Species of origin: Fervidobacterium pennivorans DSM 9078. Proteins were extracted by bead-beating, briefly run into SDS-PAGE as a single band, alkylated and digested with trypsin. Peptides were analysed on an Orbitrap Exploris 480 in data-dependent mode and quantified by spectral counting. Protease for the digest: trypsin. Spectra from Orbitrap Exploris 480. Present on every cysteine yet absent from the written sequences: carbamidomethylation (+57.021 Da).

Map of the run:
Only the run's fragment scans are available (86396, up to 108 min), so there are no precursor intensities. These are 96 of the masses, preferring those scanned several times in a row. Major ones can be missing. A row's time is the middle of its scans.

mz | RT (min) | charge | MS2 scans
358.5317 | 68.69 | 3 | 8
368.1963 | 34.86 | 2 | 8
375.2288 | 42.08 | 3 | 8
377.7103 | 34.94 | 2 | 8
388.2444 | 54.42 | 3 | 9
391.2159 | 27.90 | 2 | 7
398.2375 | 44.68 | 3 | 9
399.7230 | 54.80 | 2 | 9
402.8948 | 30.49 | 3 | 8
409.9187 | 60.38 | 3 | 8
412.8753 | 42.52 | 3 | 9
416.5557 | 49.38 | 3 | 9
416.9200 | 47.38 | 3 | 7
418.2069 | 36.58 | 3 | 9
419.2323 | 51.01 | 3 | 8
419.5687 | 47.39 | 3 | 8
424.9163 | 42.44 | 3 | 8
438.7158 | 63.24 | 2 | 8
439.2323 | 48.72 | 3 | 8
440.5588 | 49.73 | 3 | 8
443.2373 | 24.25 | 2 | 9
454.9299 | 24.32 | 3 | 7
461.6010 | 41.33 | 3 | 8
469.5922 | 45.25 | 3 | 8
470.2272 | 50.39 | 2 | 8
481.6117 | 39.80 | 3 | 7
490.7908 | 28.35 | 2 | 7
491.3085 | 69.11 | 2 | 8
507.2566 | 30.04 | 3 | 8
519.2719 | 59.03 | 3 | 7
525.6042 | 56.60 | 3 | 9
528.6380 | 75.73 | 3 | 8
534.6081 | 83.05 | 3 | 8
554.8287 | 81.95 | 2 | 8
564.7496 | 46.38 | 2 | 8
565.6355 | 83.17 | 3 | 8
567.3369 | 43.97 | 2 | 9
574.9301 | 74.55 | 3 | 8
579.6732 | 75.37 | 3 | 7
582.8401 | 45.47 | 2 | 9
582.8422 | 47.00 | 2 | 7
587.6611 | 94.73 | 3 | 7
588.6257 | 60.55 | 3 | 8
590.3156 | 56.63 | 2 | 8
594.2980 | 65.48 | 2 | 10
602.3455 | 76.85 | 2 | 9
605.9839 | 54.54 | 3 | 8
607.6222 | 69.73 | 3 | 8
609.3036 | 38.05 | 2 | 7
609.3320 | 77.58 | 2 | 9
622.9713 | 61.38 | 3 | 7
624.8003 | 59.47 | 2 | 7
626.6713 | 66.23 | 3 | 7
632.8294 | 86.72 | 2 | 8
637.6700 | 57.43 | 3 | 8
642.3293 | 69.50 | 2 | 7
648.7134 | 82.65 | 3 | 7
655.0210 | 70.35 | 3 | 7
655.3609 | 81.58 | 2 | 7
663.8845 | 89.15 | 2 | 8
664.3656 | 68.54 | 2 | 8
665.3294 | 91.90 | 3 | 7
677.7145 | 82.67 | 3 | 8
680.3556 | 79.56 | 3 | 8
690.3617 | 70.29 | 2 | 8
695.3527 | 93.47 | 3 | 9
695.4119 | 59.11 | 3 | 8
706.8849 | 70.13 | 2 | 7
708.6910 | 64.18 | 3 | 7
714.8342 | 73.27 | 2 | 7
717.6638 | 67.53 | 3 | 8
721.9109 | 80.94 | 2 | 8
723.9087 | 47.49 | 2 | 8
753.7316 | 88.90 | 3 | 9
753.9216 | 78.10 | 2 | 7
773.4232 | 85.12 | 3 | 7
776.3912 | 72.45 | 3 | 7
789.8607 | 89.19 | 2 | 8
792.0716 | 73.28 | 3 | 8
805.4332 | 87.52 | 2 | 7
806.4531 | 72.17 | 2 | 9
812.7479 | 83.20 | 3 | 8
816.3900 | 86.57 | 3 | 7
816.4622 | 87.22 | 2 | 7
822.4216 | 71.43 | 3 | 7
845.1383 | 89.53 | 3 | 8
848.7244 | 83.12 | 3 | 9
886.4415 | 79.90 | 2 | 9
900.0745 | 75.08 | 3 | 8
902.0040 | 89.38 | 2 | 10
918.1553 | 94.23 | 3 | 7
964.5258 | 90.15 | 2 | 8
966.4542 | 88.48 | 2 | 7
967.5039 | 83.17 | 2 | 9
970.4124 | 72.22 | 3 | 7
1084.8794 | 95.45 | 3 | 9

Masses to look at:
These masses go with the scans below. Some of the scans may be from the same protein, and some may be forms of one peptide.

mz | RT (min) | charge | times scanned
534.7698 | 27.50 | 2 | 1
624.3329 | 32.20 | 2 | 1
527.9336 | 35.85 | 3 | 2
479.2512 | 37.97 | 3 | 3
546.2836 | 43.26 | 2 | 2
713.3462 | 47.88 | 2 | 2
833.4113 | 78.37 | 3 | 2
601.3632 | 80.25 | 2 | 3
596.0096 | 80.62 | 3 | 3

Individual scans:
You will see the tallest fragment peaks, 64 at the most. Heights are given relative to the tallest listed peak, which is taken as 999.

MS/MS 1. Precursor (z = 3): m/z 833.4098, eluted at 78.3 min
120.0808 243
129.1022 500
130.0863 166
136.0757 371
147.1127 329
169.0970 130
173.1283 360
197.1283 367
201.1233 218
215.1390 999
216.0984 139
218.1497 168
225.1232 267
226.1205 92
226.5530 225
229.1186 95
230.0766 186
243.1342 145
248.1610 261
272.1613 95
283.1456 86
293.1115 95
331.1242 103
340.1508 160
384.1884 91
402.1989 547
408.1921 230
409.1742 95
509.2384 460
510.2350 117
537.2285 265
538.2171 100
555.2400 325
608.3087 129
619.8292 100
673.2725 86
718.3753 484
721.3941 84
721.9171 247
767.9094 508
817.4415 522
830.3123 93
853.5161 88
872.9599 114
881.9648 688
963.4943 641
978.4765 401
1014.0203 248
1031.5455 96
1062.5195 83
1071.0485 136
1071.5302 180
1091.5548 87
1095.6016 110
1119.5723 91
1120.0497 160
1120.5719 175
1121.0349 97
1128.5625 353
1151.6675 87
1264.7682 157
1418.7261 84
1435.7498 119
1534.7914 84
Peak assignments: 147.11 y1; 248.16 y2; 408.19 y3; 509.24 y4; 608.31 y5; 721.39 y6; 978.48 y8; 1091.55 y9; 1435.75 y12; 718.38 y12++; 1534.79 y13; 767.91 y13++; 817.44 y14++; 881.96 y15++; 963.49 y16++; 1014.02 y17++; 1071.05 y18++; 1128.56 y19++; 243.13 b2; 129.10 y1-H2O; 130.09 y1-NH3; 1418.73 y12-NH3; 872.96 y15-H2O++; 1062.52 y18-NH3++; 1120.05 y19-NH3++; 225.12 b2-H2O; 340.15 b3-H2O; 555.24 b5-H2O; 215.14 a2; 173.13 internal VT-CO; 201.12 internal VT; 216.10 internal NT; 229.12 internal LD; 230.08 internal DN; 293.11 internal YE; 331.12 internal DNT; 136.08 imm. Y
Leading candidate: ELDNTYEVVSTRIPCLVTCTK (confidence 99%)
Protein: Electron transfer flavoprotein, beta subunit (Ferpe_1161, H9UCL7)

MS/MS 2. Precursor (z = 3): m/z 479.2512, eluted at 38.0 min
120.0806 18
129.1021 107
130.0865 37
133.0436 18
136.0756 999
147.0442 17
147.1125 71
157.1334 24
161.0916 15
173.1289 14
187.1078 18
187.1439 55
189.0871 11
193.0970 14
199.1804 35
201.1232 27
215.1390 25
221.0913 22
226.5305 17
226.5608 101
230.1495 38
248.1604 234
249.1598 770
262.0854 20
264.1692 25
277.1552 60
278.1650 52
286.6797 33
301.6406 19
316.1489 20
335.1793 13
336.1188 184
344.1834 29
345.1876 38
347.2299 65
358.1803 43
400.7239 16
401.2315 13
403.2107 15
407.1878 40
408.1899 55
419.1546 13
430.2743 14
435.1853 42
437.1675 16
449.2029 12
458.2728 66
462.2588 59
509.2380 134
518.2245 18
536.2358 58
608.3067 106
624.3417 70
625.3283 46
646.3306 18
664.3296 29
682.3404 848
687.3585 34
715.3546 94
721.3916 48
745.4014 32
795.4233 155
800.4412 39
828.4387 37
Relative to scan 1, this peptide measures about 1062.48 Da lighter. Recurring here: scan 1's y1, y2, y3, y4, y5 and y6.
Peak assignments: 147.11 y1; 248.16 y2; 408.19 y3; 509.24 y4; 608.31 y5; 721.39 y6; 189.09 b2; 345.19 b3; 458.27 b4; 278.17 b5++; 715.35 b6; 358.18 b6++; 828.44 b7; 129.10 y1-H2O; 130.09 y1-NH3; 230.15 y2-H2O; 161.09 a2; 430.27 a4; 687.36 a6; 800.44 a7; 133.04 imm. C(cam)
Leading candidate: STRIPCLVTCTK (confidence 99%)
Protein: Electron transfer flavoprotein, beta subunit (Ferpe_1161, H9UCL7)

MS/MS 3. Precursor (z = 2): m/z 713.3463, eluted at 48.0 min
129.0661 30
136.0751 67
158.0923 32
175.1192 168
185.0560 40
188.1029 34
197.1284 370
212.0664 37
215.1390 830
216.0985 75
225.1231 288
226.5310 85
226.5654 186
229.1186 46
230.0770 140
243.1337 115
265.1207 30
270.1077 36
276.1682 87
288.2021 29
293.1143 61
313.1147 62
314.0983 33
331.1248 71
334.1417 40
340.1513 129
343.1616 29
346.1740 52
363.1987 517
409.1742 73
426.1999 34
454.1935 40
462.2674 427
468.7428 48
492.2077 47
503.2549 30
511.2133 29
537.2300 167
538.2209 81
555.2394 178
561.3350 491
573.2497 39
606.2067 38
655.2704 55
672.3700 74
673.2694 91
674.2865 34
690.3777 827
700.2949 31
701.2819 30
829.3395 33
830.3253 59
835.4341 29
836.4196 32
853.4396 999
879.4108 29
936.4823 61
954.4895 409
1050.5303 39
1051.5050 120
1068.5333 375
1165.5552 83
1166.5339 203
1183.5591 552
Peak assignments: 175.12 y1; 276.17 y2; 363.20 y3; 462.27 y4; 561.34 y5; 690.38 y6; 853.44 y7; 954.49 y8; 1068.53 y9; 1183.56 y10; 243.13 b2; 573.25 b5; 158.09 y1-NH3; 346.17 y3-NH3; 672.37 y6-H2O; 835.43 y7-H2O; 836.42 y7-NH3; 936.48 y8-H2O; 468.74 y8-H2O++; 1050.53 y9-H2O; 1051.51 y9-NH3; 1165.56 y10-H2O; 1166.53 y10-NH3; 225.12 b2-H2O; 340.15 b3-H2O; 454.19 b4-H2O; 555.24 b5-H2O; 215.14 a2; 188.10 internal NT-CO; 216.10 internal NT; 229.12 internal LD; 230.08 internal DN; 265.12 internal TY; 293.11 internal YE; 313.11 internal DNT-H2O; 331.12 internal DNT; 343.16 internal LDN; 136.08 imm. Y
Leading candidate: ELDNTYEVVSTR (confidence 99%)
Protein: Electron transfer flavoprotein, beta subunit (Ferpe_1161, H9UCL7)

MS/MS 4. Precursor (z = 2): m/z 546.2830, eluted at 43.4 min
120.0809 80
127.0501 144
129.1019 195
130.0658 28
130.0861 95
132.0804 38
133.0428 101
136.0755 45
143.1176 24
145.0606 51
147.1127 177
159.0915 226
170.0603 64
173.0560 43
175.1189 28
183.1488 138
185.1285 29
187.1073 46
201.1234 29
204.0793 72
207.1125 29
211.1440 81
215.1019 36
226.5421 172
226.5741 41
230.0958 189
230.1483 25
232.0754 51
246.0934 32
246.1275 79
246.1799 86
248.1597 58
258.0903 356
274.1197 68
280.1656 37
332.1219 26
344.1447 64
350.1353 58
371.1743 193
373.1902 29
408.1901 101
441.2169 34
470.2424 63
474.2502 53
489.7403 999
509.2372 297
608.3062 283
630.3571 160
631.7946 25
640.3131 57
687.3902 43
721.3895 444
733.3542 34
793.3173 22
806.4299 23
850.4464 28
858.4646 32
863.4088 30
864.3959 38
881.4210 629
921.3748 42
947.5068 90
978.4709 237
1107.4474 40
Compared with scan 2, this peptide measures about 344.18 Da lighter. Shared peaks include that scan's y1, y2, y3, y4, y5 and y6. Moved by the same mass: that scan's b6 to 371.17 (b3 here).
Peak assignments: 147.11 y1; 248.16 y2; 408.19 y3; 509.24 y4; 608.31 y5; 721.39 y6; 881.42 y7; 441.22 y7++; 978.47 y8; 489.74 y8++; 211.14 b2; 371.17 b3; 129.10 y1-H2O; 130.09 y1-NH3; 230.15 y2-H2O; 863.41 y7-H2O; 864.40 y7-NH3; 183.15 a2; 201.12 internal VT; 230.10 internal PC-CO; 246.13 internal CL-CO; 258.09 internal PC; 274.12 internal CL; 373.19 internal CLV; 470.24 internal PCLV; 133.04 imm. C(cam)
Leading candidate: IPCLVTCTK (confidence 99%)
Protein: Electron transfer flavoprotein, beta subunit (Ferpe_1161, H9UCL7)

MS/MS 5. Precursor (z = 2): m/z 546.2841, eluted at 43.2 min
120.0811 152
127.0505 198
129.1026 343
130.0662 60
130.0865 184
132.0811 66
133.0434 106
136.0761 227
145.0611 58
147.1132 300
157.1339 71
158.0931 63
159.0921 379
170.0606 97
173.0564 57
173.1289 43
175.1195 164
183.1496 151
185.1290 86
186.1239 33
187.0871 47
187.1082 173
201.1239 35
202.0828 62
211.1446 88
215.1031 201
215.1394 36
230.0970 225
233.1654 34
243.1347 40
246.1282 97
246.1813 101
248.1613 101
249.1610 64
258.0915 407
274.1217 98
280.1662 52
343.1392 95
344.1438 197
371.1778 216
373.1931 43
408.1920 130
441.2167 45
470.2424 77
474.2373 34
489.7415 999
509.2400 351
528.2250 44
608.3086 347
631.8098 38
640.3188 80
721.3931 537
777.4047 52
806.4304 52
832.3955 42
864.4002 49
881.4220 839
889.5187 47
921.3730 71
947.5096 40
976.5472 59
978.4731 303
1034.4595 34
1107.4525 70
Same precursor as scan 4 and at about the same time. Shared peaks include that scan's y3, y4, y5, y6, y7, y7++, y8 and y8++.
Peak assignments: 147.11 y1; 248.16 y2; 408.19 y3; 509.24 y4; 608.31 y5; 721.39 y6; 881.42 y7; 441.22 y7++; 978.47 y8; 489.74 y8++; 211.14 b2; 371.18 b3; 129.10 y1-H2O; 130.09 y1-NH3; 864.40 y7-NH3; 183.15 a2; 173.13 internal VT-CO; 201.12 internal VT; 230.10 internal PC-CO; 246.13 internal CL-CO; 258.09 internal PC; 274.12 internal CL; 373.19 internal CLV; 470.24 internal PCLV; 474.24 internal CLVT; 133.04 imm. C(cam)
Leading candidate: IPCLVTCTK (confidence 99%)
Protein: Electron transfer flavoprotein, beta subunit (Ferpe_1161, H9UCL7)

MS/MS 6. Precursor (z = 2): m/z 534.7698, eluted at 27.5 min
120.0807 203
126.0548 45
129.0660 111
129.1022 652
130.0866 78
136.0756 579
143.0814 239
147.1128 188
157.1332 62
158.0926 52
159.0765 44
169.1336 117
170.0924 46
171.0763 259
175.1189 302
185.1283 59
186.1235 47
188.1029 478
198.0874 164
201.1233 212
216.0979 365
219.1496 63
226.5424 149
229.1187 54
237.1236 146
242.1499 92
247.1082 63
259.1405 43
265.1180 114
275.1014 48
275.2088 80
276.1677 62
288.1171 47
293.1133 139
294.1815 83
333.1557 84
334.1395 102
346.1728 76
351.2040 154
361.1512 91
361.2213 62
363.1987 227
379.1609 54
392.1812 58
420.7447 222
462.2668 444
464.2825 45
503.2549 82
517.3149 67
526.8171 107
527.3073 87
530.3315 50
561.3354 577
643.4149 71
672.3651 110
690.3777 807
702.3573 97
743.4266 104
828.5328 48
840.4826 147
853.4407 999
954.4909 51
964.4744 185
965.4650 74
Relative to scan 3, the neutral mass is about 357.15 Da lighter. The peaks in common include that scan's y1, y2, y3, y4, y5, y6, y7 and y8. Shifted by that mass: that scan's b5 to 216.10 (b2 here).
Peak assignments: 175.12 y1; 276.17 y2; 363.20 y3; 462.27 y4; 561.34 y5; 690.38 y6; 853.44 y7; 954.49 y8; 216.10 b2; 379.16 b3; 158.09 y1-NH3; 259.14 y2-NH3; 346.17 y3-NH3; 672.37 y6-H2O; 198.09 b2-H2O; 361.15 b3-H2O; 188.10 a2; 201.12 internal EV-CO; 229.12 internal EV; 237.12 internal TY-CO; 247.11 internal TY-H2O; 265.12 internal TY; 275.10 internal YE-H2O; 293.11 internal YE; 392.18 internal YEV; 136.08 imm. Y
Leading candidate: NTYEVVSTR (confidence 99%)
Protein: Electron transfer flavoprotein, beta subunit (Ferpe_1161, H9UCL7)

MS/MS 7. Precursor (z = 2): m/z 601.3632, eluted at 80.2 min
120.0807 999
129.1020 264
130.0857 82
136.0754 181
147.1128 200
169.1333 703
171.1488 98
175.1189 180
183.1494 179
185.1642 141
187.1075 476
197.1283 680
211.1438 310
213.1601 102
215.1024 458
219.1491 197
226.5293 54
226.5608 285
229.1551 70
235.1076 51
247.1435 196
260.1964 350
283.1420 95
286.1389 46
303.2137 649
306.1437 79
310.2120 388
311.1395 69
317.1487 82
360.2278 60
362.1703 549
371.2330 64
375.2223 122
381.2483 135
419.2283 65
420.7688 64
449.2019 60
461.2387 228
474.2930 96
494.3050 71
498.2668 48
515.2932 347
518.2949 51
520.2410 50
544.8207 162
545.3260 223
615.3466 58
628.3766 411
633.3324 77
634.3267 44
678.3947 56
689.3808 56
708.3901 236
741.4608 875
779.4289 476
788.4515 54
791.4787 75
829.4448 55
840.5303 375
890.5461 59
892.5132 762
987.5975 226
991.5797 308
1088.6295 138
Peak assignments: 147.11 y1; 260.20 y2; 375.22 y3; 474.29 y4; 545.33 y5; 708.39 y6; 779.43 y7; 892.51 y8; 991.58 y9; 1088.63 y10; 544.82 y10++; 211.14 b2; 310.21 b3; 129.10 y1-H2O; 130.09 y1-NH3; 183.15 a2; 286.14 internal AVD; 306.14 internal AYA; 381.25 internal PVIA; 419.23 internal IAYA; 449.20 internal YAVD; 615.35 internal PVIAYA; 136.08 imm. Y
Leading candidate: IPVIAYAVDLK (confidence 99%)
Protein: Electron transfer flavoprotein, beta subunit (Ferpe_1161, H9UCL7)

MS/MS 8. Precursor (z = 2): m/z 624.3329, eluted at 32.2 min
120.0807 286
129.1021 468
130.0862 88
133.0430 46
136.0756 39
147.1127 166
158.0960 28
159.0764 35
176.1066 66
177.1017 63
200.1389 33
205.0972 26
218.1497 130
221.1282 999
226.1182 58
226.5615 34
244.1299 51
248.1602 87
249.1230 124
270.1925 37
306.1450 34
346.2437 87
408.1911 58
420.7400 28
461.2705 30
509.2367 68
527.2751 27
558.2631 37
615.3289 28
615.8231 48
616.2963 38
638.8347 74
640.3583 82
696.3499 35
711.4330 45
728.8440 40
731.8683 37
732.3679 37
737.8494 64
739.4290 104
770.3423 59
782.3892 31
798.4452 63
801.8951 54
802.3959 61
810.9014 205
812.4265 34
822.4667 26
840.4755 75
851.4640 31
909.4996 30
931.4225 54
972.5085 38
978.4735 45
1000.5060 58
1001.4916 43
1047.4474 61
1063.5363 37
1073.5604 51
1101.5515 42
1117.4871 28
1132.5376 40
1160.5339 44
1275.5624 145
Against scan 5, the neutral mass is about 156.10 Da heavier. The peaks in common include scan 5's y1, y2, y3, y4 and y8. Moved by the same mass: scan 5's b3 to 527.28 (b4 here).
Peak assignments: 147.11 y1; 248.16 y2; 408.19 y3; 509.24 y4; 978.47 y8; 270.19 b2; 527.28 b4; 640.36 b5; 739.43 b6; 840.48 b7; 420.74 b7++; 1000.51 b8; 1101.55 b9; 129.10 y1-H2O; 130.09 y1-NH3; 822.47 b7-H2O; 711.43 a6; 972.51 a8; 1073.56 a9; 615.33 precursor-H2O++; 615.82 precursor-NH3++; 133.04 imm. C(cam)
Leading candidate: RIPCLVTCTK (confidence 99%)
Protein: Electron transfer flavoprotein, beta subunit (Ferpe_1161, H9UCL7)

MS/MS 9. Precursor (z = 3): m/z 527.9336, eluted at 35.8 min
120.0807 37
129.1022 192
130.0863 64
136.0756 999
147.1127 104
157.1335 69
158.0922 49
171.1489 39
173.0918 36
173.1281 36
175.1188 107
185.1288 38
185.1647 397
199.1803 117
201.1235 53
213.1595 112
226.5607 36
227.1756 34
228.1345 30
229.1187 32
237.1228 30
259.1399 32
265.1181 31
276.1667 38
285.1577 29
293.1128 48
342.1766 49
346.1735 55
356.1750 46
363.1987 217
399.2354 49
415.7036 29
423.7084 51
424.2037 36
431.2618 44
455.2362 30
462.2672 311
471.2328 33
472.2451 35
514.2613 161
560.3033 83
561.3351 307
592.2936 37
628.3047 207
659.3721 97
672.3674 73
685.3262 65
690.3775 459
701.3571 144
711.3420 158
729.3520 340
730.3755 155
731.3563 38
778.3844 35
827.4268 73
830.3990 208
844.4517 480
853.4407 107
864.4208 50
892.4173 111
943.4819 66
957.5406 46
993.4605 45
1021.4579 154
Compared with scan 3, the neutral mass is about 156.10 Da heavier. The peaks in common include that scan's y1, y2, y3, y4, y5, y6 and y7. Moved by the same mass: scan 3's b2 to 399.24 (b3 here), b5 to 729.35 (b6 here).
Peak assignments: 175.12 y1; 276.17 y2; 363.20 y3; 462.27 y4; 561.34 y5; 690.38 y6; 853.44 y7; 399.24 b3; 514.26 b4; 628.30 b5; 729.35 b6; 892.42 b7; 1021.46 b8; 158.09 y1-NH3; 259.14 y2-NH3; 346.17 y3-NH3; 672.37 y6-H2O; 711.34 b6-H2O; 356.18 b6-H2O++; 701.36 a6; 864.42 a7; 993.46 a8; 201.12 internal LD-CO; 229.12 internal LD; 237.12 internal TY-CO; 265.12 internal TY; 293.11 internal YE; 136.08 imm. Y
Leading candidate: RELDNTYEVVSTR (confidence 99%)
Protein: Electron transfer flavoprotein, beta subunit (Ferpe_1161, H9UCL7)

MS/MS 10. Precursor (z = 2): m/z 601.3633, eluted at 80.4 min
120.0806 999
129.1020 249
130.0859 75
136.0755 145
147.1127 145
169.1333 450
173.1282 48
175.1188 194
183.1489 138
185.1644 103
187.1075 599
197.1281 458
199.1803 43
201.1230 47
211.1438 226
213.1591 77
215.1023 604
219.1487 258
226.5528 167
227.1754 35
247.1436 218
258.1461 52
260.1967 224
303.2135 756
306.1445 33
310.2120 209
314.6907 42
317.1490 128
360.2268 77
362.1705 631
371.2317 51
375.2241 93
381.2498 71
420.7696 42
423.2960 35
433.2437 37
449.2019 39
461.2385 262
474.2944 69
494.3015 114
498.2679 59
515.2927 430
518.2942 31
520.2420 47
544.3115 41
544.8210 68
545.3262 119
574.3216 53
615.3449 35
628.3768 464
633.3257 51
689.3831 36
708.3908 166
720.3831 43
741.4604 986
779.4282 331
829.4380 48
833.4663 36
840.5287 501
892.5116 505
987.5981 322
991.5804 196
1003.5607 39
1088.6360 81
Same precursor as scan 7 and at about the same time. Shared peaks include scan 7's y4, y5, y6, y7, y8, y9, y10 and y10++.
Peak assignments: 147.11 y1; 260.20 y2; 375.22 y3; 474.29 y4; 545.33 y5; 708.39 y6; 779.43 y7; 892.51 y8; 991.58 y9; 1088.64 y10; 544.82 y10++; 211.14 b2; 310.21 b3; 423.30 b4; 129.10 y1-H2O; 130.09 y1-NH3; 183.15 a2; 306.14 internal AYA; 381.25 internal PVIA; 449.20 internal YAVD; 544.31 internal PVIAY; 615.34 internal PVIAYA; 136.08 imm. Y
Leading candidate: IPVIAYAVDLK (confidence 99%)
Protein: Electron transfer flavoprotein, beta subunit (Ferpe_1161, H9UCL7)

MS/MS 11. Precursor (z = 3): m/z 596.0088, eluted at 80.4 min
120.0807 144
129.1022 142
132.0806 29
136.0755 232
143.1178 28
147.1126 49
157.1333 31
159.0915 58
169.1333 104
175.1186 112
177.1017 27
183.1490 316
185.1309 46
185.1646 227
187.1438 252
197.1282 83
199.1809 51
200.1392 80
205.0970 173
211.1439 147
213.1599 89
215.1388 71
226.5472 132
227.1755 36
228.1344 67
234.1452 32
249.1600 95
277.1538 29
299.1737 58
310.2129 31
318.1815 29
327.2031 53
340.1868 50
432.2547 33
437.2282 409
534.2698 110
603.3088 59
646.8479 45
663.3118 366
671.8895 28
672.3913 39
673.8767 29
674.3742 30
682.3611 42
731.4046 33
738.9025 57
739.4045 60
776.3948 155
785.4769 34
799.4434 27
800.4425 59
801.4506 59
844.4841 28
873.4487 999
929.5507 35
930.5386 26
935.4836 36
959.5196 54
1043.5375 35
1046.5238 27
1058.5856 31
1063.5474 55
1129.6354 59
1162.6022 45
Against scan 10, the neutral mass is about 584.29 Da heavier. The peaks in common include that scan's b2 and b3. Moved by the same mass: that scan's y1 to 731.40 (y6 here), y2 to 844.48 (y7 here), y3 to 959.52 (y8 here), y4 to 1058.59 (y9 here), y5 to 1129.64 (y10 here).
Peak assignments: 175.12 y1; 603.31 y5; 731.40 y6; 844.48 y7; 959.52 y8; 1058.59 y9; 1129.64 y10; 646.85 y11++; 682.36 y12++; 738.90 y13++; 211.14 b2; 310.21 b3; 183.15 a2; 136.08 imm. Y; 739.40 y13++ M+1
Leading candidate: IPVIAYAVDLKIEGER (confidence 99%)
Protein: Electron transfer flavoprotein, beta subunit (Ferpe_1161, H9UCL7)
Apparently also in the isolation window: FGIPIEMVER, 2+, precursor 595.81. Ions: 205.10 b2; 318.18 b3; 534.27 y4; 663.31 y5; 776.39 y6; 873.45 y7

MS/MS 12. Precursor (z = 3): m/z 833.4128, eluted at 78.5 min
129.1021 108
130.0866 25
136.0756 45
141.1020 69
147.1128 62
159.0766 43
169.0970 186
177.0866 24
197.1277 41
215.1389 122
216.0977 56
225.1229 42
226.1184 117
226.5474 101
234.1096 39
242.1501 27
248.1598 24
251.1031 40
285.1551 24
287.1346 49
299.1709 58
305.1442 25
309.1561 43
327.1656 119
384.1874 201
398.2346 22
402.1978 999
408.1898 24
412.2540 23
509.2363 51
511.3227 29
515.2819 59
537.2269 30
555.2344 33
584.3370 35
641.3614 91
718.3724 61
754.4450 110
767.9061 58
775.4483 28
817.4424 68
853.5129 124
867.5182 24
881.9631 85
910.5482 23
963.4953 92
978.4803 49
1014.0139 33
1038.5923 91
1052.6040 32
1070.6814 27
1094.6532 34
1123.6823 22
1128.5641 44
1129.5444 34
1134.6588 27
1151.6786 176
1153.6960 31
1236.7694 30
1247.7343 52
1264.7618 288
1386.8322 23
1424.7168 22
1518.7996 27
The same precursor as scan 1 and at about the same time. Recurring here: that scan's y8, y12++, y13++, y14++, y15++, y16++, y17++ and y19++.
Peak assignments: 147.11 y1; 248.16 y2; 408.19 y3; 509.24 y4; 978.48 y8; 718.37 y12++; 767.91 y13++; 817.44 y14++; 881.96 y15++; 963.50 y16++; 1014.01 y17++; 1128.56 y19++; 129.10 y1-H2O; 130.09 y1-NH3; 225.12 b2-H2O; 555.23 b5-H2O; 215.14 a2; 136.08 imm. Y
Leading candidate: ELDNTYEVVSTRIPCLVTCTK (confidence 99%)
Protein: Electron transfer flavoprotein, beta subunit (Ferpe_1161, H9UCL7)

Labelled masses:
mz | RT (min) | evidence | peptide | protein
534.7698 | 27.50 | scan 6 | NTYEVVSTR | Electron transfer flavoprotein, beta subunit (H9UCL7)
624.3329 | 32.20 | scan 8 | RIPCLVTCTK | Electron transfer flavoprotein, beta subunit (H9UCL7)
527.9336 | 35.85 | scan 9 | RELDNTYEVVSTR | Electron transfer flavoprotein, beta subunit (H9UCL7)
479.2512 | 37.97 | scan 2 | STRIPCLVTCTK | Electron transfer flavoprotein, beta subunit (H9UCL7)
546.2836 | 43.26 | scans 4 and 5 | IPCLVTCTK | Electron transfer flavoprotein, beta subunit (H9UCL7)
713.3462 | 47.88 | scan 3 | ELDNTYEVVSTR | Electron transfer flavoprotein, beta subunit (H9UCL7)
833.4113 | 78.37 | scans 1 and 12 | ELDNTYEVVSTRIPCLVTCTK | Electron transfer flavoprotein, beta subunit (H9UCL7)
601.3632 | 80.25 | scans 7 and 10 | IPVIAYAVDLK | Electron transfer flavoprotein, beta subunit (H9UCL7)
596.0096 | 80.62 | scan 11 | IPVIAYAVDLKIEGER | Electron transfer flavoprotein, beta subunit (H9UCL7)

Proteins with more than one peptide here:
- Scans 1, 2, 3, 4, 5, 6, 7, 8, 9, 10, 11 and 12: 9 peptides of Electron transfer flavoprotein, beta subunit (Ferpe_1161, H9UCL7). These scans cover residues 139-154 and 159-180 of its 264 residues.